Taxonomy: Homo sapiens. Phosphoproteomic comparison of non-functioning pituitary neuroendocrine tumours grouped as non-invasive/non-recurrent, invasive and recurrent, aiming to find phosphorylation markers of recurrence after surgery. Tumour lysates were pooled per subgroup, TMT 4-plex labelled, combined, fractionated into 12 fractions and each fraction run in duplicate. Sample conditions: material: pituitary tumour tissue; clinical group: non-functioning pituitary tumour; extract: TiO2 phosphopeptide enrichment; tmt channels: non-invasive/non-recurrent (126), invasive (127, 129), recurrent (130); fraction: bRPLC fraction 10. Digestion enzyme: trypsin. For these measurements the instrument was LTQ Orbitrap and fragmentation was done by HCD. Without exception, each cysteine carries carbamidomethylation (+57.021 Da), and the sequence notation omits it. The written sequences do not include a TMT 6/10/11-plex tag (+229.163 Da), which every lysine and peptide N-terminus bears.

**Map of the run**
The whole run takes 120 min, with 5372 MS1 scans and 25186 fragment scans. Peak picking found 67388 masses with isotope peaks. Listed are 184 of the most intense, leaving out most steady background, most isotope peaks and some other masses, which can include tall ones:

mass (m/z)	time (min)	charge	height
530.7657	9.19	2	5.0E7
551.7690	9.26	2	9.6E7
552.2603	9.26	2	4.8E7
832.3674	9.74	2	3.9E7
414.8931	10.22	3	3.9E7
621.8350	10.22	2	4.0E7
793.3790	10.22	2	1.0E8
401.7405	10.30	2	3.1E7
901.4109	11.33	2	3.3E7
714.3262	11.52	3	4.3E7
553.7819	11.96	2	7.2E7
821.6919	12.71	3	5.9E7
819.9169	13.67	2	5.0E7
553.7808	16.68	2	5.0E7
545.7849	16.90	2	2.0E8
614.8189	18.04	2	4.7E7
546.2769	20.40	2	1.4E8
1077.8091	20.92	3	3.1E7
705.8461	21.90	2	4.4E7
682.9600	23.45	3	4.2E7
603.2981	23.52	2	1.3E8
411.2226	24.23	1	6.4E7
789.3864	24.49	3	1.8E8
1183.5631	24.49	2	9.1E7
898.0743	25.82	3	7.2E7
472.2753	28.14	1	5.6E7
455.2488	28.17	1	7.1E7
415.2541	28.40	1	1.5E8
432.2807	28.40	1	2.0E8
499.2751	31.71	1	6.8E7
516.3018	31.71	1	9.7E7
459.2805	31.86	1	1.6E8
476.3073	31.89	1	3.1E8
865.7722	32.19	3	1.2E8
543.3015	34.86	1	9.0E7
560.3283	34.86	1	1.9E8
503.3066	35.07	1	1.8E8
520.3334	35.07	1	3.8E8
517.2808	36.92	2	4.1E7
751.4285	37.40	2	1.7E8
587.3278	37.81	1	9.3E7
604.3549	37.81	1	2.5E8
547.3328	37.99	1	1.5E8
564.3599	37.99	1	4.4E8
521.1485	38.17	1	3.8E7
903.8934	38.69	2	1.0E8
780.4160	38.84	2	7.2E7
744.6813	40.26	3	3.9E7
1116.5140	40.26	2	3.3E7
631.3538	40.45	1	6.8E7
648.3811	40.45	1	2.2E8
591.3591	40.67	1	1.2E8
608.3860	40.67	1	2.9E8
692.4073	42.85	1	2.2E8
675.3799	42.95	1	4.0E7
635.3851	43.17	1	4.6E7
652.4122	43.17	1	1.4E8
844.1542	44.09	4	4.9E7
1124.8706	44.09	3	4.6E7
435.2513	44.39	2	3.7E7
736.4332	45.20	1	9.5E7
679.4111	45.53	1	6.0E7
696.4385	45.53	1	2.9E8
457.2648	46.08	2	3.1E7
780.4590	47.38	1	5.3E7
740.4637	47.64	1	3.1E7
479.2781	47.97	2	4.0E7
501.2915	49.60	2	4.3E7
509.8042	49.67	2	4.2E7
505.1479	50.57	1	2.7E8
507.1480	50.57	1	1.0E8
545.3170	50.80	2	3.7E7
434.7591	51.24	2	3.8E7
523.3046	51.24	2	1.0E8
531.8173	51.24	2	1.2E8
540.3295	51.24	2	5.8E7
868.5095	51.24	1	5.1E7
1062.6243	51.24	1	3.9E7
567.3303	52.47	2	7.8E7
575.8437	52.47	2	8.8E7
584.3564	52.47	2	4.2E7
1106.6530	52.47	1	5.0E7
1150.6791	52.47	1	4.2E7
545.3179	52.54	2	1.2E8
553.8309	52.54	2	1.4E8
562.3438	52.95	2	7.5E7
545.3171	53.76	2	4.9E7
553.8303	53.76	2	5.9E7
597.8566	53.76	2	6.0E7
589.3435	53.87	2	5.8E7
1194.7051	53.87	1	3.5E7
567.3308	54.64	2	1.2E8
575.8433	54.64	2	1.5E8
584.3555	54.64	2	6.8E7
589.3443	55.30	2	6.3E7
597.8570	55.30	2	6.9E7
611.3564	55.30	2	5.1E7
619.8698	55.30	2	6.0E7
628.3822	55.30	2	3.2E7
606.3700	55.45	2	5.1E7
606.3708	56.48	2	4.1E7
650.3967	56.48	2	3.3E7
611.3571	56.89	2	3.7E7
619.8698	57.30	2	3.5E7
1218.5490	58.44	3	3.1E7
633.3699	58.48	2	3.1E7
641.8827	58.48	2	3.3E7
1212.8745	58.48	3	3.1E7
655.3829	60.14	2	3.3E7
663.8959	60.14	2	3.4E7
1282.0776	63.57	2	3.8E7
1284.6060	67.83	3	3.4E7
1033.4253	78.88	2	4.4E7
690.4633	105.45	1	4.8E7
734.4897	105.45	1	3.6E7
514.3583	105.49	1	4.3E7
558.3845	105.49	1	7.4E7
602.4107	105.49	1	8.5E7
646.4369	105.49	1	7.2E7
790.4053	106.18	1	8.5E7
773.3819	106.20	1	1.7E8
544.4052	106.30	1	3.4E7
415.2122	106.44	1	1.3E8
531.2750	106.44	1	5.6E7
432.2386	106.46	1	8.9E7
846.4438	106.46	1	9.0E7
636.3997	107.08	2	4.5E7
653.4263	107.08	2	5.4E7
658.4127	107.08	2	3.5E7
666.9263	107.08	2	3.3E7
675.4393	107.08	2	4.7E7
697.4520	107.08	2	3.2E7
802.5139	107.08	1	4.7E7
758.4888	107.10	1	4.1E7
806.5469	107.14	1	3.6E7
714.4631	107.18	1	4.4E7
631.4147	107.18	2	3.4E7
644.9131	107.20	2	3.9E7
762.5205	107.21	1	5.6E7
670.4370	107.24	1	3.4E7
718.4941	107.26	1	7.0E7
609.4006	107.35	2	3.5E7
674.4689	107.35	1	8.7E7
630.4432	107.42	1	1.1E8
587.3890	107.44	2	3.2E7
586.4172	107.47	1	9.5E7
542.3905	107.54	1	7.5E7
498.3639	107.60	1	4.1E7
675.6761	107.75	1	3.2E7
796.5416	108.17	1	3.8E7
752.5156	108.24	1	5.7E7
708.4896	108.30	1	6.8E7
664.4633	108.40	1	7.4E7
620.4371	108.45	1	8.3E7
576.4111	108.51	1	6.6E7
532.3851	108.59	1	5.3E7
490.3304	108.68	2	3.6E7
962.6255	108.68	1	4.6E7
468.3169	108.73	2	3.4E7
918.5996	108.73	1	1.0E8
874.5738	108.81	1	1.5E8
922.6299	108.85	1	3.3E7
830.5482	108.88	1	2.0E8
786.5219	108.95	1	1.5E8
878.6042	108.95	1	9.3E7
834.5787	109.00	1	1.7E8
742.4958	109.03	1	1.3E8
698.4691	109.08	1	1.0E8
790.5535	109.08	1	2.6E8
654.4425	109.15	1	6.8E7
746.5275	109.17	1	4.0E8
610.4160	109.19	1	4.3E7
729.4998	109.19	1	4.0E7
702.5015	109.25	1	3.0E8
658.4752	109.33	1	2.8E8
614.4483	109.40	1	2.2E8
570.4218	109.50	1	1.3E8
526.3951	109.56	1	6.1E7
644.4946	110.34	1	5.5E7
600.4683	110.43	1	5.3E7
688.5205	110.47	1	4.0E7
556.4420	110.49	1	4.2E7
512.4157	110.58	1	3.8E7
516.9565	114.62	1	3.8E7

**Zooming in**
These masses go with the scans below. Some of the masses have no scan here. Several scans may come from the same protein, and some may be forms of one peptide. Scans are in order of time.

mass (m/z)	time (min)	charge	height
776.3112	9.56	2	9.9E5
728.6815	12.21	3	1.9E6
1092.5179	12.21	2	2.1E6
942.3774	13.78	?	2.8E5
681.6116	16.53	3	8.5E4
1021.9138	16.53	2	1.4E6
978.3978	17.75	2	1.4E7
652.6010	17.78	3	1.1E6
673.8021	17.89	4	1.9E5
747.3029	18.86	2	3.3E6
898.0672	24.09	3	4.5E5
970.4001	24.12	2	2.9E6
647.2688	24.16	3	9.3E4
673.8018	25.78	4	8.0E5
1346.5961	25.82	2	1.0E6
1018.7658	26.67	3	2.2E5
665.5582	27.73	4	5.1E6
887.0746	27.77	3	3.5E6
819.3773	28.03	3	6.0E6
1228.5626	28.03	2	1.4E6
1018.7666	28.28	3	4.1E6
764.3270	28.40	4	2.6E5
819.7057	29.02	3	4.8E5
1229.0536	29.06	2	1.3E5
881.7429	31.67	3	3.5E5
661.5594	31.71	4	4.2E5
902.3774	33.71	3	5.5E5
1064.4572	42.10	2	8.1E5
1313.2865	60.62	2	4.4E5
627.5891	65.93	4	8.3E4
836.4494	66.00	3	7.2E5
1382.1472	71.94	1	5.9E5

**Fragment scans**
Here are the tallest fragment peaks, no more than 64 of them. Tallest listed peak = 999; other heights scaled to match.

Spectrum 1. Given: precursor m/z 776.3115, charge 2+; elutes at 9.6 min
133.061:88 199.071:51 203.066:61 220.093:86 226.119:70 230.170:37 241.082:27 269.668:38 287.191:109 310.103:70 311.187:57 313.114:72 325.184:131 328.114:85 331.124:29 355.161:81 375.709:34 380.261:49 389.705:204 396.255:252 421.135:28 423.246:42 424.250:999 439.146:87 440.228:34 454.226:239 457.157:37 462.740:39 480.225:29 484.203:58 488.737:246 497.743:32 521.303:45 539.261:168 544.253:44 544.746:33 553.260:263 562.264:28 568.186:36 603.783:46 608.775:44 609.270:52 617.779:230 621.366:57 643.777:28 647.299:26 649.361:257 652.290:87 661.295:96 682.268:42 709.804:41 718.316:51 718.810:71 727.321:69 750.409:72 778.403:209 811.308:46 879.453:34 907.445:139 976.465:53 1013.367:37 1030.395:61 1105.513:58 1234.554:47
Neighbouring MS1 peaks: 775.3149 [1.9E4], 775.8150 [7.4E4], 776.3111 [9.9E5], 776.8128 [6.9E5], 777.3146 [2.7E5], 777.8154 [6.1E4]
Possible peptides:
1. GHPQEES[Phospho]EESN | high
Protein: Secretogranin-1 (CHGB, P05060)
Ion assignments:
133.061: y1
203.066: y2-NH3
220.093: y2
226.119: int. PQ
230.170: whole tag
287.191: b1
331.124: y3-H2O
355.161: int. PQE
389.705: b5^2
396.255: a2
424.250: b2
454.226: b6^2
484.203: int. PQEE
488.737: b7-H3PO4^2
521.303: b3
553.260: b8-H3PO4^2
617.779: b9-H3PO4^2
621.366: a4
649.361: b4
661.295: b10-H3PO4^2
727.321: precursor-H3PO4^2
750.409: a5
778.403: b5
879.453: a6
907.445: b6
976.465: b7-H3PO4
1030.395: y9-H3PO4
1105.513: b8-H3PO4
1234.554: b9-H3PO4

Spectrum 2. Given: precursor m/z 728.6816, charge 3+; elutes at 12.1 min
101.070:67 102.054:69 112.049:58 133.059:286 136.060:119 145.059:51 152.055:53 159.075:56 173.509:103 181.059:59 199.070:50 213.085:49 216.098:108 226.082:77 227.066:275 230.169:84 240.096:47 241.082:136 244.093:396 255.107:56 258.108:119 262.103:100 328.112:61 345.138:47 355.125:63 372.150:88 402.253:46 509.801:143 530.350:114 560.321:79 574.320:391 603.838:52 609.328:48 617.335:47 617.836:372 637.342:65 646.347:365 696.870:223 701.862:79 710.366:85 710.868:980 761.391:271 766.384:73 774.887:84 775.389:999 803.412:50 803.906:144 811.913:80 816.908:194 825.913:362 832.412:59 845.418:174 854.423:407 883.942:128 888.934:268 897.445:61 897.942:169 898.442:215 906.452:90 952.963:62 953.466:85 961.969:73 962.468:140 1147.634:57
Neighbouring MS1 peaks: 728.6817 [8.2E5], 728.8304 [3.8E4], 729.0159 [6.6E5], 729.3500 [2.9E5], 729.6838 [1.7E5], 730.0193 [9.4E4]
Possible peptides:
1. EKSSQESGEETGSQEN | high
Protein: Secretogranin-1 (CHGB, P05060)
Ion assignments:
101.070: immonium Q
102.054: immonium E
133.059: y1
145.059: int. SG
159.075: int. TG
216.098: int. SQ
230.169: whole tag
240.096: int. QE-H2O
244.093: y2-H2O
258.108: int. QE
262.103: y2
345.138: int. SQE
372.150: y3-H2O
402.253: b3^2
509.801: b5^2
574.320: b6^2
609.328: b7-NH3^2
617.836: b7^2
637.342: b8-H2O^2
646.347: b8^2
701.862: b9-H2O^2
710.868: b9^2
766.384: b10-H2O^2
775.389: b10^2
816.908: b11-H2O^2
825.913: b11^2
845.418: b12-H2O^2
854.423: b12^2
888.934: b13-H2O^2
897.942: b13^2
898.442: b13^2 iso1
952.963: b14-H2O^2
953.466: b14-H2O^2 iso1
961.969: b14^2
962.468: b14^2 iso1
1147.634: b6

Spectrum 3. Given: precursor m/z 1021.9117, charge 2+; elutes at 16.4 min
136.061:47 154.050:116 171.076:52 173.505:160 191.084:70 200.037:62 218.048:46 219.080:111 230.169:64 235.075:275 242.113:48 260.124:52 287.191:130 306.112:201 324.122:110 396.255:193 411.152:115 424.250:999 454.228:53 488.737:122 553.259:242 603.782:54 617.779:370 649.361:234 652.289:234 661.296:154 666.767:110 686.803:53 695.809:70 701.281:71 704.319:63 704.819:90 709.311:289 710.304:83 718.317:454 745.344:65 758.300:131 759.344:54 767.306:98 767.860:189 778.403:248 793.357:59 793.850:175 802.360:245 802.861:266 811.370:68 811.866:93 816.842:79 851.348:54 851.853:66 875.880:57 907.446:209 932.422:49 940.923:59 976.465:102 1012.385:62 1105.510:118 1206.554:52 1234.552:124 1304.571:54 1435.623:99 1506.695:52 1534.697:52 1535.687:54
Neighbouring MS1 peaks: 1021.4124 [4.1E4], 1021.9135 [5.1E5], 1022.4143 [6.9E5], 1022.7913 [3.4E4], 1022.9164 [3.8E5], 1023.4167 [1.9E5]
Relative to scan 1, this peptide measures about 491.20 Da heavier. Recurring here: that scan's b1, b2, b4, b5 and b6.
Possible peptides:
1. GHPQEES[Phospho]EESNVSM[Oxidation]AS | high
Protein: Secretogranin-1 (CHGB, P05060)
Ion assignments:
191.084: int. M[Oxidation]A-CO
219.080: int. M[Oxidation]A
230.169: whole tag
235.075: int. SM[Oxidation]
260.124: y3-CH4SO
287.191: b1
306.112: y3-H2O
324.122: y3
396.255: a2
411.152: y4
424.250: b2
553.259: b8-H3PO4^2
617.779: b9-H3PO4^2
649.361: b4
661.296: b10-H3PO4^2
666.767: b9^2
701.281: b10-H2O^2
718.317: b11-H3PO4^2
758.300: b11-H2O^2
767.306: b11^2
778.403: b5
811.370: b13-H3PO4^2
811.866: b13-H3PO4^2 iso1
816.842: b12^2
851.348: b13-H2O^2
851.853: b13-H2O^2 iso1
907.446: b6
976.465: b7-H3PO4
1105.510: b8-H3PO4
1234.552: b9-H3PO4
1435.623: b11-H3PO4
1534.697: b12-H3PO4
1535.687: b12-H3PO4 iso1

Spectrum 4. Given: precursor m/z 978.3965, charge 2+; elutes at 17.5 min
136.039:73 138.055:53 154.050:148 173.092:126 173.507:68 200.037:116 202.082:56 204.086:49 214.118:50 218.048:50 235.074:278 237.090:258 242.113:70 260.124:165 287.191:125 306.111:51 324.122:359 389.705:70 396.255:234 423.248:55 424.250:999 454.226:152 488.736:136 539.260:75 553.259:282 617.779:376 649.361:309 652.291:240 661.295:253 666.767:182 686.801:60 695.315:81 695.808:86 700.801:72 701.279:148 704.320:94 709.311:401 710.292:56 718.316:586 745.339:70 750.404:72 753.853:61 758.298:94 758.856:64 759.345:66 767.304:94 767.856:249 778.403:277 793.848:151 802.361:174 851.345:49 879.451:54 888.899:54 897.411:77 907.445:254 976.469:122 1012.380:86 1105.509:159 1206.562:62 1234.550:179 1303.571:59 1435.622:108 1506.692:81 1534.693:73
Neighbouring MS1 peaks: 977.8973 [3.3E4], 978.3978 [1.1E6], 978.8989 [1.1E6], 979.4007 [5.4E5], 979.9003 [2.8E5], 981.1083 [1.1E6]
Relative to scan 3, this peptide measures about 87.03 Da lighter. Recurring here: scan 3's b1, b2, b4, b5, b6, b9^2 and b11^2. Shifted by that mass: scan 3's y3 to 237.090 (y2 here), y4 to 324.122 (y3 here).
Possible peptides:
1. GHPQEES[Phospho]EESNVSM[Oxidation]A | high
Protein: Secretogranin-1 (CHGB, P05060)
Ion assignments:
173.092: y2-CH4SO
202.082: int. SN
214.118: int. NV
235.074: int. SM[Oxidation]
237.090: y2
260.124: y3-CH4SO
287.191: b1
306.111: y3-H2O
324.122: y3
396.255: a2
424.250: b2
488.736: b7-H3PO4^2
553.259: b8-H3PO4^2
617.779: b9-H3PO4^2
649.361: b4
661.295: b10-H3PO4^2
666.767: b9^2
701.279: b10-H2O^2
718.316: b11-H3PO4^2
750.404: a5
758.298: b11-H2O^2
767.304: b11^2
767.856: b12-H3PO4^2
778.403: b5
851.345: b13-H2O^2
879.451: a6
907.445: b6
976.469: b7-H3PO4
1105.509: b8-H3PO4
1234.550: b9-H3PO4
1435.622: b11-H3PO4
1534.693: b12-H3PO4

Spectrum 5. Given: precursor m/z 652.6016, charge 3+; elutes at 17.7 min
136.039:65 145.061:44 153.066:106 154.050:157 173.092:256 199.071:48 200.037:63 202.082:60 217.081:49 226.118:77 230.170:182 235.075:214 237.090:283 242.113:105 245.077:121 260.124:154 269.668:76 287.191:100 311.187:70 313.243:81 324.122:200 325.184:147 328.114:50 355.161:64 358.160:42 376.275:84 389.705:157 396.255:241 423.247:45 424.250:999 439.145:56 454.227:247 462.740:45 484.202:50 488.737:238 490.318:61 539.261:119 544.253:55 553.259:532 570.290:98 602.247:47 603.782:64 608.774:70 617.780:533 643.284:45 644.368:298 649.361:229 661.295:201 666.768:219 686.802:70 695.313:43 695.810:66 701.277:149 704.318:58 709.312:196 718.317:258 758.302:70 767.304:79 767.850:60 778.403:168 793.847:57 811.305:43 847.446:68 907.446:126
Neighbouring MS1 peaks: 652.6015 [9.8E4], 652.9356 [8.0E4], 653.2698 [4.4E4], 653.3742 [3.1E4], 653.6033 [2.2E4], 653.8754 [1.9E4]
The same neutral mass as scan 4, in a different charge state and at about the same time. Recurring here: that scan's b2, b4, b5, b6, b9^2, b11^2, y2 and y3.
Possible peptides:
1. GHPQEES[Phospho]EESNVSM[Oxidation]A | high
Protein: Secretogranin-1 (CHGB, P05060)
Ion assignments:
173.092: y2-CH4SO
199.071: int. ES-H2O
202.082: int. SN
217.081: int. ES
226.118: int. PQ
230.170: whole tag
235.075: int. SM[Oxidation]
237.090: y2
260.124: y3-CH4SO
287.191: b1
324.122: y3
325.184: b4^2
355.161: int. PQE
389.705: b5^2
396.255: a2
424.250: b2
454.227: b6^2
484.202: int. PQEE
488.737: b7-H3PO4^2
553.259: b8-H3PO4^2
602.247: b8^2
617.780: b9-H3PO4^2
649.361: b4
661.295: b10-H3PO4^2
666.768: b9^2
701.277: b10-H2O^2
718.317: b11-H3PO4^2
758.302: b11-H2O^2
767.304: b11^2
767.850: b12-H3PO4^2
778.403: b5
907.446: b6

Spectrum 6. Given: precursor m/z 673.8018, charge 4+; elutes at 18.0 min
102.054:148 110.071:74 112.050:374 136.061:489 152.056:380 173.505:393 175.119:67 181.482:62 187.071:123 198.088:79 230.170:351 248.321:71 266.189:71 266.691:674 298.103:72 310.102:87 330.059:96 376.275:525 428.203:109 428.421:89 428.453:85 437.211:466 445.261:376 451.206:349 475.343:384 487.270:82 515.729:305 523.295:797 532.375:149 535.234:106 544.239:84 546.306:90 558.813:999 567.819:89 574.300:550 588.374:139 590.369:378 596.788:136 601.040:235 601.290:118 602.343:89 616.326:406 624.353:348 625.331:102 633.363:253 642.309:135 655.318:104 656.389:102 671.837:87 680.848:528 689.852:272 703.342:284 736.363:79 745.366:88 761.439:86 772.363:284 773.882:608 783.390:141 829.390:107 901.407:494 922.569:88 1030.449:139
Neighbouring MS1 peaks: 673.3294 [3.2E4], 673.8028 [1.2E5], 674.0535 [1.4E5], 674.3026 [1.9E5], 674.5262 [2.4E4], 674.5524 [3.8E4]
Possible peptides:
1. SQEESEEGEEDATS[Phospho]EVDKR | low
2. SQEESEEGEEDAT[Phospho]SEVDKR | very low
3. SQEES[Phospho]EEGEEDATSEVDKR | very low
Protein: Secretogranin-1 (CHGB, P05060)
Ion assignments (first sequence):
102.054: immonium E
175.119: y1
187.071: int. EG
230.170: whole tag
266.691: y2^2
445.261: b2
523.295: y7-H3PO4^2
532.375: y2
546.306: a3
558.813: y8-H3PO4^2
574.300: b3
616.326: y9-H3PO4^2
680.848: y10-H3PO4^2
703.342: b4
745.366: y11-H3PO4^2
772.363: b5-H2O
773.882: y12-H3PO4^2
901.407: b6-H2O
1030.449: b7-H2O

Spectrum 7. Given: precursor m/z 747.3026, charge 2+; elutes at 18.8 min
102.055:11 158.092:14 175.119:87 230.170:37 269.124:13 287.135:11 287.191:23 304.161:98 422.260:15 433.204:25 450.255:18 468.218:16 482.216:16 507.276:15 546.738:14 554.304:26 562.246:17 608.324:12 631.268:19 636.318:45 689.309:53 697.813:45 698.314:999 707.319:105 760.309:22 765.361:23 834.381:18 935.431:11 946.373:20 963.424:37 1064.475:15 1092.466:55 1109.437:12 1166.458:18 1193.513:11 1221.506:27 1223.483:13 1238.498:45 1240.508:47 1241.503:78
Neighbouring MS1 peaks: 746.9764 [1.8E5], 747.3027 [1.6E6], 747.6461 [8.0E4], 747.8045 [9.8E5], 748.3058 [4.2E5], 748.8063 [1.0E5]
Possible peptides:
1. GYGEES[Phospho]EEER | high
Protein: Secretogranin-1 (CHGB, P05060)
Ion assignments:
102.055: immonium E
158.092: y1-NH3
175.119: y1
230.170: whole tag
287.135: y2-NH3
287.191: b1
304.161: y2
422.260: a2
433.204: y3
450.255: b2
507.276: b3
562.246: y4
608.324: a4
631.268: y5-H3PO4
636.318: b4
698.314: precursor-H3PO4^2
760.309: y6-H3PO4
765.361: b5
834.381: b6-H3PO4
946.373: y8-H3PO4
963.424: b7-H3PO4
1092.466: b8-H3PO4
1109.437: y9-H3PO4
1221.506: b9-H3PO4

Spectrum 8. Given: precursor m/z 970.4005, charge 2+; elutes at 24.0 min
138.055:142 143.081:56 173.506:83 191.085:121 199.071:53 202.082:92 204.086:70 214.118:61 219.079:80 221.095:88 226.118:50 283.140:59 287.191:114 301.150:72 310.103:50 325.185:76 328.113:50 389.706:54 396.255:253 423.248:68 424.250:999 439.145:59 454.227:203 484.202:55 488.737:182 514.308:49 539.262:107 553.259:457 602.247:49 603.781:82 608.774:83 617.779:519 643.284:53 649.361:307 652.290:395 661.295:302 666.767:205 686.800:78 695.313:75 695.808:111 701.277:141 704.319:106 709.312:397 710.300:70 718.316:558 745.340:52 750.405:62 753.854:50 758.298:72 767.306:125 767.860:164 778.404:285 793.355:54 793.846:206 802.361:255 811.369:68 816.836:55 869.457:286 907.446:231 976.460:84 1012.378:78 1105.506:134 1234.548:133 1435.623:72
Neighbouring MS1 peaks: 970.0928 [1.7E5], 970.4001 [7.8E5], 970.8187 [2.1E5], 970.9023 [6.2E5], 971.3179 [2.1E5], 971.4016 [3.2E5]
Compared with scan 4, the neutral mass is about 15.99 Da lighter. Shared peaks include scan 4's b1, b2, b4, b5, b6, b9^2 and b11^2. Shifted by that mass: that scan's y2 to 221.095.
Possible peptides:
1. GHPQEES[Phospho]EESNVSMA | high
Protein: Secretogranin-1 (CHGB, P05060)
Ion assignments:
191.085: int. SM-CO
202.082: int. SN
214.118: int. NV
219.079: int. SM
221.095: y2
226.118: int. PQ
283.140: int. SNV-H2O
287.191: b1
301.150: int. SNV
396.255: a2
424.250: b2
484.202: int. PQEE
488.737: b7-H3PO4^2
553.259: b8-H3PO4^2
602.247: b8^2
617.779: b9-H3PO4^2
649.361: b4
661.295: b10-H3PO4^2
666.767: b9^2
701.277: b10-H2O^2
718.316: b11-H3PO4^2
750.405: a5
758.298: b11-H2O^2
767.306: b11^2
778.404: b5
811.369: b13-H3PO4^2
816.836: b12^2
907.446: b6
976.460: b7-H3PO4
1105.506: b8-H3PO4
1234.548: b9-H3PO4
1435.623: b11-H3PO4

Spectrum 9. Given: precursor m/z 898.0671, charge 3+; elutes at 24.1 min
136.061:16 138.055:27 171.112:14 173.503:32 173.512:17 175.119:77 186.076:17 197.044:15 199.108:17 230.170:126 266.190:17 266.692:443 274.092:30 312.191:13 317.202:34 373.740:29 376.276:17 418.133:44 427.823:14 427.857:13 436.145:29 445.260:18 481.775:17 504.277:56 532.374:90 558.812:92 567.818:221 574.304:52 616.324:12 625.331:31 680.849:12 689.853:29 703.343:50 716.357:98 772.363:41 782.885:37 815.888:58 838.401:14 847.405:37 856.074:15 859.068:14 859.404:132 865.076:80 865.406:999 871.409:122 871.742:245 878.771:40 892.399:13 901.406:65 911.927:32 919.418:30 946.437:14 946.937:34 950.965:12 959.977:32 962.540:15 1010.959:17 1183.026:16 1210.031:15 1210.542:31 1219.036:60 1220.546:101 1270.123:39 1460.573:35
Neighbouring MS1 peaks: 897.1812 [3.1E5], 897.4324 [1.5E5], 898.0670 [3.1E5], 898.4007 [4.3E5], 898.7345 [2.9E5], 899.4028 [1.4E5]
Possible peptides:
1. SQEES[Phospho]EEGEEDATSEVDKR | fairly high
Protein: Secretogranin-1 (CHGB, P05060)
Ion assignments:
175.119: y1
230.170: whole tag
266.692: y2^2
317.202: b1
373.740: y4^2
445.260: b2
481.775: y6^2
532.374: y2
558.812: y8-H2O^2
567.818: y8^2
574.304: b3
616.324: y9-H2O^2
625.331: y9^2
680.849: y10-H2O^2
689.853: y10^2
703.343: b4
772.363: b5-H3PO4
782.885: y12^2
838.401: y13-H2O^2
847.405: y13^2
865.406: precursor-H3PO4^3
901.406: b6-H3PO4
911.927: y14^2
946.437: y15-H3PO4^2
962.540: y6
1010.959: y16-H3PO4^2
1210.542: b18-H3PO4^2
1460.573: b11-H3PO4

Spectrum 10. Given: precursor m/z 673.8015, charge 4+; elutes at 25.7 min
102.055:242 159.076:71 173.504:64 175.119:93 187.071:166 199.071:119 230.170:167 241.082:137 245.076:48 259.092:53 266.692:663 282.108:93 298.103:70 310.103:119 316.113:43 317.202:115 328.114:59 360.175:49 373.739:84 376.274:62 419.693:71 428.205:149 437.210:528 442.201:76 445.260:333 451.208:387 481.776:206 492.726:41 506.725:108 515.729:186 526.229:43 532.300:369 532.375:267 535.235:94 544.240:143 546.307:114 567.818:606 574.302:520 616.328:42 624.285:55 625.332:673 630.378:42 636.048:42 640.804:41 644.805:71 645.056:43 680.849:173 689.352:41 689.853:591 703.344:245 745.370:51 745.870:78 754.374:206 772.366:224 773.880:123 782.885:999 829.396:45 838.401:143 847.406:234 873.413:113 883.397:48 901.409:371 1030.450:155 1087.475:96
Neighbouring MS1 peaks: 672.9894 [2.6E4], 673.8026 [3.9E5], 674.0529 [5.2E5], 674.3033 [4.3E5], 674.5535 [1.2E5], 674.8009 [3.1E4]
The same neutral mass as scan 9, at another charge, but 2 min later. Recurring here: scan 9's y2^2, y4^2, y6^2, y8^2, y9^2, y10^2, y12^2 and y13^2.
Possible peptides:
1. SQEES[Phospho]EEGEEDATSEVDKR | high
Protein: Secretogranin-1 (CHGB, P05060)
Ion assignments:
102.055: immonium E
159.076: int. EG-CO
175.119: y1
187.071: int. EG
230.170: whole tag
241.082: int. EE-H2O
245.076: int. ED
259.092: int. EE
266.692: y2^2
298.103: int. EEG-H2O
316.113: int. EEG
317.202: b1
373.739: y4^2
445.260: b2
481.776: y6^2
532.300: y7^2
532.375: y2
546.307: a3
567.818: y8^2
574.302: b3
616.328: y9-H2O^2
625.332: y9^2
630.378: y3-NH3
680.849: y10-H2O^2
689.853: y10^2
703.344: b4
745.370: y11-H2O^2
745.870: y11-H2O^2 iso1
754.374: y11^2
772.366: b5-H3PO4
773.880: y12-H2O^2
782.885: y12^2
838.401: y13-H2O^2
847.406: y13^2
901.409: b6-H3PO4
1030.450: b7-H3PO4
1087.475: b8-H3PO4

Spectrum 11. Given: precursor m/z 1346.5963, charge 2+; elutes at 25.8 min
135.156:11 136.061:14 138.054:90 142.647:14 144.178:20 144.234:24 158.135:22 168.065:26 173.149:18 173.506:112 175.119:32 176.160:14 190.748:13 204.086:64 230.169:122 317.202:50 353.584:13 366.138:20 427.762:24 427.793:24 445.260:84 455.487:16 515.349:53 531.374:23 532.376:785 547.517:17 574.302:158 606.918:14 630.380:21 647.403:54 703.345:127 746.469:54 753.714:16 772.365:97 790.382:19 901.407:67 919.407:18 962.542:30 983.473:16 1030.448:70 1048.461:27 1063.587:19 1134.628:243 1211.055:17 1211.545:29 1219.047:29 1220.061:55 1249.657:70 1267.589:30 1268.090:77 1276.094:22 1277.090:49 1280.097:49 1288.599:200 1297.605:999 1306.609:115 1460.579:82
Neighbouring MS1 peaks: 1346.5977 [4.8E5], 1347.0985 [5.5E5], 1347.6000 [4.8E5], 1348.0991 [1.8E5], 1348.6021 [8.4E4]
The same neutral mass as scan 10, in a different charge state and at about the same time. Recurring here: that scan's b1, b2, b3, b4, y1 and y2.
Possible peptides:
1. SQEES[Phospho]EEGEEDATSEVDKR | high
Protein: Secretogranin-1 (CHGB, P05060)
Ion assignments:
175.119: y1
230.169: whole tag
317.202: b1
445.260: b2
515.349: y2-NH3
532.376: y2
574.302: b3
630.380: y3-NH3
647.403: y3
703.345: b4
746.469: y4
772.365: b5-H3PO4
901.407: b6-H3PO4
962.542: y6
1030.448: b7-H3PO4
1063.587: y7
1134.628: y8
1249.657: y9
1297.605: precursor-H3PO4^2
1460.579: b11-H3PO4

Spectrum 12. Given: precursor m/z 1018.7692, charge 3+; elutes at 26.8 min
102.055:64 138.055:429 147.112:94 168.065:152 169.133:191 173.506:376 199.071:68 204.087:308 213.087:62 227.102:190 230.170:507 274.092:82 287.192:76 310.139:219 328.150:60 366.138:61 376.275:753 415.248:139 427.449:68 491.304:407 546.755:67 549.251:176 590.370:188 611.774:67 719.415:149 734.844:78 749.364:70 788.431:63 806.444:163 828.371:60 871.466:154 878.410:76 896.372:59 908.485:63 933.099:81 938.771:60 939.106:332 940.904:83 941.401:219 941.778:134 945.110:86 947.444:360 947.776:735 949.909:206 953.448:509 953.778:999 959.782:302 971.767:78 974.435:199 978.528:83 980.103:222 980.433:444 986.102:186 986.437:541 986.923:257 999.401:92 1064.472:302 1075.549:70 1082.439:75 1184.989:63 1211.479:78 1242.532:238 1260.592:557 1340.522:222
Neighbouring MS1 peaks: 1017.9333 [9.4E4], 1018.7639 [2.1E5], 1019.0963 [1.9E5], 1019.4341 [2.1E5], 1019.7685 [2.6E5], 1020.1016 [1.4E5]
Possible peptides:
1. GQPRS[Phospho]QEESEEGEEDAT[Phospho]SEVDK | low
2. GQPRSQEES[Phospho]EEGEEDAT[Phospho]SEVDK | very low
3. GQPRS[Phospho]QEESEEGEEDATS[Phospho]EVDK | very low
Protein: Secretogranin-1 (CHGB, P05060)
Ion assignments (first sequence):
102.055: immonium E
230.170: whole tag
287.192: b1
376.275: y1
415.248: b2
491.304: y2
546.755: b7^2
590.370: y3
719.415: y4
734.844: b11-H3PO4^2
788.431: y5-H2O
806.444: y5
949.909: b15-H3PO4^2
986.102: precursor-H3PO4^3
986.437: precursor-H3PO4^3 iso1
1075.549: y8-H3PO4

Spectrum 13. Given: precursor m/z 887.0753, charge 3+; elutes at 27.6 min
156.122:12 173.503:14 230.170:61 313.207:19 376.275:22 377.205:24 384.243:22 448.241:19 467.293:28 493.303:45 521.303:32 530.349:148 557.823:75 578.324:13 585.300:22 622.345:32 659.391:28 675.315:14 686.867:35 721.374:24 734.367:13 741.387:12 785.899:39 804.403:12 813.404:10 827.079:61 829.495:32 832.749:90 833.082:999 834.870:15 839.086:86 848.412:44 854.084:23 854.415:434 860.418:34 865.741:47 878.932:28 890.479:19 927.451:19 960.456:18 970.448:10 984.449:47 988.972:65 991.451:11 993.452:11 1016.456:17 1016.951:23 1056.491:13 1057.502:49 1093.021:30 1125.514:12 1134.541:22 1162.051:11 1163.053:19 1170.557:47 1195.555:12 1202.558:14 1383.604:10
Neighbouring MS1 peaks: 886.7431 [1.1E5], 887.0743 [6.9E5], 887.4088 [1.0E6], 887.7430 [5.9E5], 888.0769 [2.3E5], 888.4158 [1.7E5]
Possible peptides:
1. M[Oxidation]AHGYGEES[Phospho]EEERGLEPGK | high
Protein: Secretogranin-1 (CHGB, P05060)
Ion assignments:
230.170: whole tag
376.275: y1
377.205: b1
384.243: b2-CH4SO
448.241: b2
493.303: y7^2
521.303: b3-CH4SO
530.349: y3
557.823: y8^2
578.324: b4-CH4SO
585.300: b3
622.345: y9^2
659.391: y4
686.867: y10^2
721.374: y11-H3PO4^2
741.387: b5-CH4SO
785.899: y12-H3PO4^2
829.495: y6
854.415: precursor-H3PO4^3
865.741: precursor-CH4SO^3
878.932: y14-H3PO4^2
927.451: b7-CH4SO
960.456: y15-H3PO4^2
988.972: y16-H3PO4^2
991.451: b7
1016.456: b16-H3PO4^2
1016.951: b16-H3PO4^2 iso1
1056.491: b8-CH4SO
1057.502: y17-H3PO4^2
1093.021: y18-H3PO4^2

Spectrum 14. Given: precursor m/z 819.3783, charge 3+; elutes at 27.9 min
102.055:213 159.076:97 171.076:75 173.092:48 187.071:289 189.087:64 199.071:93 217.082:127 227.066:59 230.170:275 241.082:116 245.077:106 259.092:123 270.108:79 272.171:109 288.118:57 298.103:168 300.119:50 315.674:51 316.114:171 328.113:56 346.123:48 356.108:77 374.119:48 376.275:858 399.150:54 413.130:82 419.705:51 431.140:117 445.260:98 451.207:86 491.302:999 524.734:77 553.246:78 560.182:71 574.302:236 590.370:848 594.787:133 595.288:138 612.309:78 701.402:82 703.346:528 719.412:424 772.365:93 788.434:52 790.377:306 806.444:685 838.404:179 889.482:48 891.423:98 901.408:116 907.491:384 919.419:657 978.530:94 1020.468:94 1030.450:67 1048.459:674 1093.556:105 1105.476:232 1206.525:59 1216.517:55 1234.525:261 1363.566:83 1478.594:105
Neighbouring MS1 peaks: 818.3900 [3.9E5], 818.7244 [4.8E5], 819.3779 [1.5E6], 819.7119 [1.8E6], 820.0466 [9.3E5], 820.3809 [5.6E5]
Compared with scan 10, the neutral mass is about 236.06 Da lighter. Shared peaks include scan 10's b2, b3 and b4.
Possible peptides:
1. SQEESEEGEEDATSEVDK | high
Protein: Secretogranin-1 (CHGB, P05060)
Ion assignments:
102.055: immonium E
159.076: int. EG-CO
171.076: int. TS-H2O
173.092: int. AT
187.071: int. EG
189.087: int. TS
199.071: int. ES-H2O
217.082: int. ES
227.066: int. ED-H2O
230.170: whole tag
241.082: int. EE-H2O
245.077: int. ED
259.092: int. EE
270.108: int. DAT-H2O
288.118: int. DAT
298.103: int. EEG-H2O
316.114: int. EEG
328.113: int. EES-H2O
346.123: int. EES
356.108: int. EED-H2O
374.119: int. EED
376.275: y1
431.140: int. GEED
445.260: b2
491.302: y2
574.302: b3
590.370: y3
701.402: y4-H2O
703.346: b4
719.412: y4
772.365: b5-H2O
788.434: y5-H2O
790.377: b5
806.444: y5
889.482: y6-H2O
891.423: a6
901.408: b6-H2O
907.491: y6
919.419: b6
978.530: y7
1020.468: a7
1030.450: b7-H2O
1048.459: b7
1093.556: y8
1105.476: b8
1206.525: a9
1216.517: b9-H2O
1234.525: b9
1363.566: b10
1478.594: b11

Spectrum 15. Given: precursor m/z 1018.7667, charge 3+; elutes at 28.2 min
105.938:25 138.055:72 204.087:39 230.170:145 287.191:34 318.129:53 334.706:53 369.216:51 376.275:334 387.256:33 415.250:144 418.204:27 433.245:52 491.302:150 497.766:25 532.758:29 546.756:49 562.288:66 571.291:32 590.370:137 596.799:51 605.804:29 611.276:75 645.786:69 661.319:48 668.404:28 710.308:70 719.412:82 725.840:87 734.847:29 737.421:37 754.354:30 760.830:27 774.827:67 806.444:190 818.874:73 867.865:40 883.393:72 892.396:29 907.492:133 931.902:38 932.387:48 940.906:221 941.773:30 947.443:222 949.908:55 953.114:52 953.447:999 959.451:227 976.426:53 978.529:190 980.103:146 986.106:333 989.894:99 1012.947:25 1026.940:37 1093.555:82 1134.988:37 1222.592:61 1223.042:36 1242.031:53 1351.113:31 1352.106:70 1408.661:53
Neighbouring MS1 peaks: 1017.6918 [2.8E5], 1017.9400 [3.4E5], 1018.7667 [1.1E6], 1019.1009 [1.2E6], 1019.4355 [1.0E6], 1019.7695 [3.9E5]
Compared with scan 14, the neutral mass is about 598.17 Da heavier. Recurring here: scan 14's y1, y2, y3, y4, y5, y6, y7 and y8.
Possible peptides:
1. GQPRS[Phospho]QEES[Phospho]EEGEEDATSEVDK | high
Protein: Secretogranin-1 (CHGB, P05060)
Ion assignments:
230.170: whole tag
287.191: b1
318.129: int. TSE
334.706: b4^2
369.216: b5-H3PO4^2
376.275: y1
387.256: a2
415.250: b2
418.204: b5^2
433.245: b6-H3PO4^2
491.302: y2
497.766: b7-H3PO4^2
546.756: b7^2
562.288: b8-H3PO4^2
590.370: y3
611.276: b8^2
645.786: b9-H3PO4^2
668.404: b4
710.308: b10-H3PO4^2
719.412: y4
737.421: b5-H3PO4
774.827: b11-H3PO4^2
806.444: y5
867.865: b13-H3PO4^2
907.492: y6
932.387: b14-H3PO4^2
978.529: y7
986.106: precursor-H3PO4^3
989.894: b15-H3PO4^2
1093.555: y8
1222.592: y9
1408.661: y11

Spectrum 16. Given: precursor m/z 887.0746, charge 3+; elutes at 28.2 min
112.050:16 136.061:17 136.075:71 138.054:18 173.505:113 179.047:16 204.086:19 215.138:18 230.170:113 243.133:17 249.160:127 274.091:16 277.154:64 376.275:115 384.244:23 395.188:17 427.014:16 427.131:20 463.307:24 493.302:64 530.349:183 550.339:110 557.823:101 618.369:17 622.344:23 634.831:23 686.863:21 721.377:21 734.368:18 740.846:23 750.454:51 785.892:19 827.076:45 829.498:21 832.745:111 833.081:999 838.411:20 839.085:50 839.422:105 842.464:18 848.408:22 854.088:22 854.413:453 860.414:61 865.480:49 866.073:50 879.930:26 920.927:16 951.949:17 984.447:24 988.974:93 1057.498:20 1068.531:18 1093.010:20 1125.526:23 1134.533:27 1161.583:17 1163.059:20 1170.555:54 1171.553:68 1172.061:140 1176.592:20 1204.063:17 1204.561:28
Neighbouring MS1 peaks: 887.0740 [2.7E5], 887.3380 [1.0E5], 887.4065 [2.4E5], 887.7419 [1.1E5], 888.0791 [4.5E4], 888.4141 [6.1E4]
Same precursor as scan 13. Shared peaks include scan 13's y1, y3, y6, y7^2, y8^2, y9^2 and y10^2.
Possible peptides:
1. M[Oxidation]AHGYGEES[Phospho]EEERGLEPGK | high
Protein: Secretogranin-1 (CHGB, P05060)
Ion assignments:
136.075: immonium Y
230.170: whole tag
376.275: y1
384.244: b2-CH4SO
493.302: y7^2
530.349: y3
557.823: y8^2
622.344: y9^2
686.863: y10^2
721.377: y11-H3PO4^2
785.892: y12-H3PO4^2
829.498: y6
854.413: precursor-H3PO4^3
988.974: y16-H3PO4^2
1057.498: y17-H3PO4^2
1093.010: y18-H3PO4^2

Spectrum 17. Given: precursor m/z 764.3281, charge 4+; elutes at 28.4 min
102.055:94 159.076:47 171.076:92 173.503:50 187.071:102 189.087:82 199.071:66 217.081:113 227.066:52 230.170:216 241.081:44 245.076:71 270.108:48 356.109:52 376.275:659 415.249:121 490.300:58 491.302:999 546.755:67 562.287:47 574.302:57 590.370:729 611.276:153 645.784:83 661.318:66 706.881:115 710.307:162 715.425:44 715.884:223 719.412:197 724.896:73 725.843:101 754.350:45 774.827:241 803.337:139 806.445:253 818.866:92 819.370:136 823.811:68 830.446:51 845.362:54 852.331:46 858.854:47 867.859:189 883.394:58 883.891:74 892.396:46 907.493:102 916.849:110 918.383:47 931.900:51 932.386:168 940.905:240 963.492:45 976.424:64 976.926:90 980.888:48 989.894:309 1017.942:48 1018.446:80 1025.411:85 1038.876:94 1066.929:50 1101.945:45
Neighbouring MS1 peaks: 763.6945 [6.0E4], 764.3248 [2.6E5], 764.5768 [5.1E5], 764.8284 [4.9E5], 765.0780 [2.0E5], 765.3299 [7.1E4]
Same neutral mass as scan 15, at another charge and at about the same time. Recurring here: that scan's b7^2, b8^2, y1, y2, y3, y4, y5 and y6.
Possible peptides:
1. GQPRS[Phospho]QEES[Phospho]EEGEEDATSEVDK | high
Protein: Secretogranin-1 (CHGB, P05060)
Ion assignments:
102.055: immonium E
159.076: int. EG-CO
171.076: int. TS-H2O
187.071: int. EG
189.087: int. TS
199.071: int. SE-H2O
217.081: int. SE
227.066: int. ED-H2O
230.170: whole tag
245.076: int. ED
376.275: y1
415.249: b2
491.302: y2
546.755: b7^2
562.287: b8-H3PO4^2
590.370: y3
611.276: b8^2
645.784: b9-H3PO4^2
710.307: b10-H3PO4^2
719.412: y4
774.827: b11-H3PO4^2
803.337: b12-H3PO4^2
806.445: y5
823.811: b11^2
852.331: b12^2
867.859: b13-H3PO4^2
907.493: y6
916.849: b13^2
932.386: b14-H3PO4^2
989.894: b15-H3PO4^2
1025.411: b16-H3PO4^2
1038.876: b15^2

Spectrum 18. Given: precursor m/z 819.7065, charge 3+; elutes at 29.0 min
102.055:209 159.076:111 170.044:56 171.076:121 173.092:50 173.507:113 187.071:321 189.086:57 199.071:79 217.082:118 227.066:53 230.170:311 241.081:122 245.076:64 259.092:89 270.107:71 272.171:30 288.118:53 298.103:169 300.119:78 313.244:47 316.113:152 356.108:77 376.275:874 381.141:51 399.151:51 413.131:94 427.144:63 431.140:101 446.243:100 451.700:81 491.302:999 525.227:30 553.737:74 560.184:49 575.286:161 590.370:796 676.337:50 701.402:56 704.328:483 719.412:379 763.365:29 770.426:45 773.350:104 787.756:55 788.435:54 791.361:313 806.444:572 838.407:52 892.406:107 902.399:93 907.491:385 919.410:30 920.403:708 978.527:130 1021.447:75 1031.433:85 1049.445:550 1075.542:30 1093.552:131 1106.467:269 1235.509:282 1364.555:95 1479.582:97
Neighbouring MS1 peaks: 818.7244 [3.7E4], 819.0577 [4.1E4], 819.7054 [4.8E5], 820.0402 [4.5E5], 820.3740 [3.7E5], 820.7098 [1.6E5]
Compared with scan 14, this peptide measures about 0.98 Da heavier. Shared peaks include that scan's y1, y2, y3, y4, y5, y6, y7 and y8. Moved by the same mass: that scan's b2 to 446.243, b3 to 575.286, b4 to 704.328, b5 to 791.361, b6 to 920.403.
Possible peptides:
1. SQ[Deamidated]EESEEGEEDATSEVDK | high
Protein: Secretogranin-1 (CHGB, P05060)
Ion assignments:
102.055: immonium E
159.076: int. EG-CO
171.076: int. TS-H2O
173.092: int. AT
187.071: int. EG
189.086: int. TS
199.071: int. ES-H2O
217.082: int. ES
227.066: int. ED-H2O
230.170: whole tag
241.081: int. Q[Deamidated]E-H2O
245.076: int. ED
259.092: int. Q[Deamidated]E
270.107: int. DAT-H2O
288.118: int. DAT
298.103: int. EEG-H2O
316.113: int. EEG
376.275: y1
431.140: int. GEED
446.243: b2
491.302: y2
575.286: b3
590.370: y3
676.337: a4
701.402: y4-H2O
704.328: b4
719.412: y4
763.365: a5
773.350: b5-H2O
788.435: y5-H2O
791.361: b5
806.444: y5
892.406: a6
902.399: b6-H2O
907.491: y6
920.403: b6
978.527: y7
1021.447: a7
1031.433: b7-H2O
1049.445: b7
1075.542: y8-H2O
1093.552: y8
1106.467: b8
1235.509: b9
1364.555: b10
1479.582: b11

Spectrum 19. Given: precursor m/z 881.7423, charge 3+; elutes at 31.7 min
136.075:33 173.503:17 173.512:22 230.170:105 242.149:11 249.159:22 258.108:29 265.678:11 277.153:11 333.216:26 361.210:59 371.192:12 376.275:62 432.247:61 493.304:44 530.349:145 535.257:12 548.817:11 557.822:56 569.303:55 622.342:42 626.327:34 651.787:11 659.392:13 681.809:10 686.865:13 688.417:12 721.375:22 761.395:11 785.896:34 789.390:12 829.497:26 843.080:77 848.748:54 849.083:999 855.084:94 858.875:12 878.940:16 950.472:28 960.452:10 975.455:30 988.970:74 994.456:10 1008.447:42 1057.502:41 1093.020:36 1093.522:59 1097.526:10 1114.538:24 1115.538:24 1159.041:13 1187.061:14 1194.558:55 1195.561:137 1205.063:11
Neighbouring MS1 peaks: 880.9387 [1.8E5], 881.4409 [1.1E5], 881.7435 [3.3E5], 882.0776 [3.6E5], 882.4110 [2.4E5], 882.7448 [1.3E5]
Against scan 16, this peptide measures about 16.00 Da lighter. Shared peaks include that scan's y1, y3, y6, y7^2, y8^2, y9^2 and y10^2.
Possible peptides:
1. MAHGYGEES[Phospho]EEERGLEPGK | high
Protein: Secretogranin-1 (CHGB, P05060)
Ion assignments:
136.075: immonium Y
230.170: whole tag
265.678: y3^2
333.216: a1
361.210: b1
376.275: y1
432.247: b2
493.304: y7^2
530.349: y3
548.817: y8-H2O^2
557.822: y8^2
569.303: b3
622.342: y9^2
626.327: b4
651.787: b10-H3PO4^2
659.392: y4
686.865: y10^2
721.375: y11-H3PO4^2
761.395: a5
785.896: y12-H3PO4^2
789.390: b5
829.497: y6
849.083: precursor-H3PO4^3
858.875: b13-H3PO4^2
960.452: y15-H3PO4^2
975.455: b7
988.970: y16-H3PO4^2
1008.447: b16-H3PO4^2
1057.502: y17-H3PO4^2
1093.020: y18-H3PO4^2
1093.522: y18-H3PO4^2 iso1

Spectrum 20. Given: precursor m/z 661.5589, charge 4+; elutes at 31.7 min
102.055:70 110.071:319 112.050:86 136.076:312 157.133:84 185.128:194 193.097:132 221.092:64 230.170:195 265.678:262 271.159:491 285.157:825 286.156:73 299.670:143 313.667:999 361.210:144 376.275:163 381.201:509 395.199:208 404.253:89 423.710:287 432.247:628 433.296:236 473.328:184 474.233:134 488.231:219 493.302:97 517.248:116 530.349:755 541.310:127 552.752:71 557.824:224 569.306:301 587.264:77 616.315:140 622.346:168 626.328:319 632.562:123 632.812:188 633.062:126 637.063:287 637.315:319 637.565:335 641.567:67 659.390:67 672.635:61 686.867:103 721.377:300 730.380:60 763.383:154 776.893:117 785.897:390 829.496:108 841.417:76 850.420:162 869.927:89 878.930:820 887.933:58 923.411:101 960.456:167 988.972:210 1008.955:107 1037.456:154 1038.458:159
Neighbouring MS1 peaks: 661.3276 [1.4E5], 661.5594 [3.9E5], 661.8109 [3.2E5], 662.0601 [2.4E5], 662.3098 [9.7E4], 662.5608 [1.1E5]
The same neutral mass as scan 19, at another charge and at about the same time. Shared peaks include scan 19's y3, y3^2, y4, y6, y7^2, y8^2, y9^2 and y10^2.
Possible peptides:
1. MAHGYGEES[Phospho]EEERGLEPGK | high
Protein: Secretogranin-1 (CHGB, P05060)
Ion assignments:
102.055: immonium E
110.071: immonium H
136.076: immonium Y
193.097: int. GY-CO
221.092: int. GY
230.170: whole tag
265.678: y3^2
285.157: b3^2
313.667: b4^2
361.210: b1
376.275: y1
395.199: b5^2
404.253: a2
423.710: b6^2
432.247: b2
433.296: y2
488.231: b7^2
493.302: y7^2
530.349: y3
541.310: a3
552.752: b8^2
557.824: y8^2
569.306: b3
587.264: b9-H3PO4^2
622.346: y9^2
626.328: b4
637.063: precursor-H3PO4^4
637.315: precursor-H3PO4^4 iso1
637.565: precursor-H3PO4^4 iso2
659.390: y4
686.867: y10^2
721.377: y11-H3PO4^2
785.897: y12-H3PO4^2
829.496: y6
850.420: y13-H3PO4^2
878.930: y14-H3PO4^2
960.456: y15-H3PO4^2
988.972: y16-H3PO4^2

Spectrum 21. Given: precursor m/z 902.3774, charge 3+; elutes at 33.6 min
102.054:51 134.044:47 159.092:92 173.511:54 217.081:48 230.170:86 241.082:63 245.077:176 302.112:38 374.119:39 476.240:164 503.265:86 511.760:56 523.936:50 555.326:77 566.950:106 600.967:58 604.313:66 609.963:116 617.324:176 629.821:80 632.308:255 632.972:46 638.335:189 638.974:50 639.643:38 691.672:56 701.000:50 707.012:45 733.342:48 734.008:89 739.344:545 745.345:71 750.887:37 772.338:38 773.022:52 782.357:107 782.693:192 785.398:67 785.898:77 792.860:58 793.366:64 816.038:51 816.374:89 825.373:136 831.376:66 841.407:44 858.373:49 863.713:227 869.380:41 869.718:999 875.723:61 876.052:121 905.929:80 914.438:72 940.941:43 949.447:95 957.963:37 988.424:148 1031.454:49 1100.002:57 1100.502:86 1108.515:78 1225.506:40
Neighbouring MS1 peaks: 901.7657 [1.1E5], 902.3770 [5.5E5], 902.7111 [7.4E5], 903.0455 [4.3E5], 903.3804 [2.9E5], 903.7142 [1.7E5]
Possible peptides:
1. GSEEYRAPRPQS[Phospho]EESWDEED | fairly high
Protein: Secretogranin-1 (CHGB, P05060)
Ion assignments:
102.054: immonium E
134.044: y1
159.092: immonium W
217.081: int. SE
230.170: whole tag
245.077: y2-H2O
302.112: int. WD
374.119: y3-H2O
476.240: b6^2
503.265: b3
511.760: b7^2
604.313: a4
629.821: b9-NH3^2
632.308: b4
638.335: b9^2
750.887: b11^2
785.398: b12-H3PO4^2
785.898: b12-H3PO4^2 iso1
825.373: b12-H2O^2
869.718: precursor-H3PO4^3
914.438: b14-H3PO4^2
957.963: b15-H3PO4^2
988.424: y16-H3PO4^2
1100.002: b16^2
1100.502: b16^2 iso1
1108.515: b17-H3PO4^2

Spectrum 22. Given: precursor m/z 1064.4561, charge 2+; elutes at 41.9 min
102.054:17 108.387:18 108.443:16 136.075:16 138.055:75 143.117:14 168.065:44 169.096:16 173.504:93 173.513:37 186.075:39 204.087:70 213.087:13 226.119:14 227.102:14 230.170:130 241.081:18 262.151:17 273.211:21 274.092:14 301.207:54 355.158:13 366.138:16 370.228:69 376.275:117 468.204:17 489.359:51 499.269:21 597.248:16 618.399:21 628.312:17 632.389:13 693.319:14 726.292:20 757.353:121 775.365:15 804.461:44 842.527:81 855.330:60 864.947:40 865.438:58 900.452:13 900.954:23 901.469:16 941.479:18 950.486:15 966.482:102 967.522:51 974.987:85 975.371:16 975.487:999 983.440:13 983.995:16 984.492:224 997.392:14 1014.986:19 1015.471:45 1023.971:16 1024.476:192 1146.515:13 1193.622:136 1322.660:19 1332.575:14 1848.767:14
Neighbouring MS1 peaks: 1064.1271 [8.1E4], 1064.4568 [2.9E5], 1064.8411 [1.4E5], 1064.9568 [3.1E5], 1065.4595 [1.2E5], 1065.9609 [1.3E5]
Possible peptides:
1. AS[Phospho]EEEPEY[Phospho]GEEIK | fairly high
Protein: Secretogranin-1 (CHGB, P05060)
Ion assignments:
102.054: immonium E
136.075: immonium Y
230.170: whole tag
273.211: a1
301.207: b1
370.228: b2-H3PO4
376.275: y1
468.204: b2
489.359: y2
499.269: b3-H3PO4
597.248: b3
618.399: y3
628.312: b4-H3PO4
726.292: b4
757.353: b5-H3PO4
804.461: y5
855.330: b5
983.440: b7-H3PO4
1015.471: precursor-H3PO4^2

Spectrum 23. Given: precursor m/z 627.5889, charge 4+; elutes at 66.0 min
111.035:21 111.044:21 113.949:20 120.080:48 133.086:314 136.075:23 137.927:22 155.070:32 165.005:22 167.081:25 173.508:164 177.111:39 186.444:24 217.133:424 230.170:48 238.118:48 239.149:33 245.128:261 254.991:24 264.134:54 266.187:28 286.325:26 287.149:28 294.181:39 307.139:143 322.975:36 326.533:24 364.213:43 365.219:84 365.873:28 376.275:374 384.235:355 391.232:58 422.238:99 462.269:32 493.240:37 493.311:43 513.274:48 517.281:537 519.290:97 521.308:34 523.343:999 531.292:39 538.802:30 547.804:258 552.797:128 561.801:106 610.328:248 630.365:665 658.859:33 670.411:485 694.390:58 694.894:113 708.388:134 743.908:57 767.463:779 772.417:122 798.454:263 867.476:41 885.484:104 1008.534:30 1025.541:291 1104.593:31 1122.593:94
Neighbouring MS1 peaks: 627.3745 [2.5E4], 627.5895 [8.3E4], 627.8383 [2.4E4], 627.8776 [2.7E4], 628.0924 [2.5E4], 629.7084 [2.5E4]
Possible peptides:
1. ATDIPASAS[Phospho]PPPVAGVPFFK | high
Protein: Zinc finger protein 687 (ZNF687, Q8N1G0)
Ion assignments:
120.080: immonium F
217.133: int. PF-CO
230.170: whole tag
245.128: int. PF
294.181: int. PPV
365.219: int. PPVA
376.275: y1
384.235: y4^2
391.232: int. PPPV
422.238: int. PPVAG
462.269: int. PPPVA
517.281: b3
519.290: int. PPPVAG
521.308: int. PPVAGV
523.343: y2
630.365: b4
670.411: y3
767.463: y4
798.454: b6
867.476: b7-H2O
885.484: b7
1025.541: b9-H3PO4
1122.593: b10-H3PO4

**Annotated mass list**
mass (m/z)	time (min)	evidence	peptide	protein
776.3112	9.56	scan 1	GHPQEES[Phospho]EESN	CHGB
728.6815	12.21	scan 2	EKSSQESGEETGSQEN	CHGB
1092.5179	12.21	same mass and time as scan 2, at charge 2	EKSSQESGEETGSQEN	CHGB
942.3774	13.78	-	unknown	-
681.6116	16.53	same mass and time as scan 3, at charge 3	GHPQEES[Phospho]EESNVSM[Oxidation]AS	CHGB
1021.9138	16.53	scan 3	GHPQEES[Phospho]EESNVSM[Oxidation]AS	CHGB
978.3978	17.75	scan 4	GHPQEES[Phospho]EESNVSM[Oxidation]A	CHGB
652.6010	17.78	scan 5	GHPQEES[Phospho]EESNVSM[Oxidation]A	CHGB
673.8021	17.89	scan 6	SQEESEEGEEDATS[Phospho]EVDKR (site uncertain)	CHGB
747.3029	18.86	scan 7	GYGEES[Phospho]EEER	CHGB
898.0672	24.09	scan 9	SQEES[Phospho]EEGEEDATSEVDKR	CHGB
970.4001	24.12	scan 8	GHPQEES[Phospho]EESNVSMA	CHGB
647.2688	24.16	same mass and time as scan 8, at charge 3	GHPQEES[Phospho]EESNVSMA	CHGB
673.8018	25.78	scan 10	SQEES[Phospho]EEGEEDATSEVDKR	CHGB
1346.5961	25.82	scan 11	SQEES[Phospho]EEGEEDATSEVDKR	CHGB
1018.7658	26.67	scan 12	GQPRS[Phospho]QEESEEGEEDAT[Phospho]SEVDK (site uncertain)	CHGB
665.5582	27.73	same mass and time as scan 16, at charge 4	M[Oxidation]AHGYGEES[Phospho]EEERGLEPGK	CHGB
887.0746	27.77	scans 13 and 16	M[Oxidation]AHGYGEES[Phospho]EEERGLEPGK	CHGB
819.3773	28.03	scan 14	SQEESEEGEEDATSEVDK	CHGB
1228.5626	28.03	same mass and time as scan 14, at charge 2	SQEESEEGEEDATSEVDK	CHGB
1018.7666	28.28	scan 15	GQPRS[Phospho]QEES[Phospho]EEGEEDATSEVDK	CHGB
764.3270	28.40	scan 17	GQPRS[Phospho]QEES[Phospho]EEGEEDATSEVDK	CHGB
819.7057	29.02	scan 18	SQ[Deamidated]EESEEGEEDATSEVDK	CHGB
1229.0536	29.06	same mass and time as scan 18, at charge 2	SQ[Deamidated]EESEEGEEDATSEVDK	CHGB
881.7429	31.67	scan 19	MAHGYGEES[Phospho]EEERGLEPGK	CHGB
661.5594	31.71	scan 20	MAHGYGEES[Phospho]EEERGLEPGK	CHGB
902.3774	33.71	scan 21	GSEEYRAPRPQS[Phospho]EESWDEED	CHGB
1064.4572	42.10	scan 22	AS[Phospho]EEEPEY[Phospho]GEEIK	CHGB
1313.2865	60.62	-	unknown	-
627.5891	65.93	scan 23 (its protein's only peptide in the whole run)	ATDIPASAS[Phospho]PPPVAGVPFFK	ZNF687 (rests on one peptide)
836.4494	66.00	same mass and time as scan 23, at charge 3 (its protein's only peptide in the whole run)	ATDIPASAS[Phospho]PPPVAGVPFFK	ZNF687 (rests on one peptide)
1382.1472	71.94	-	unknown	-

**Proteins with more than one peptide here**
- Scans 1, 2, 3, 4, 5, 6, 7, 8, 9, 10, 11, 12, 13, 14, 15, 16, 17, 18, 19, 20, 21 and 22: 11 peptides of Secretogranin-1 (CHGB, P05060). These scans cover residues 233-248, 255-277, 305-320, 334-346, 366-385 and 397-415 of its 677 residues.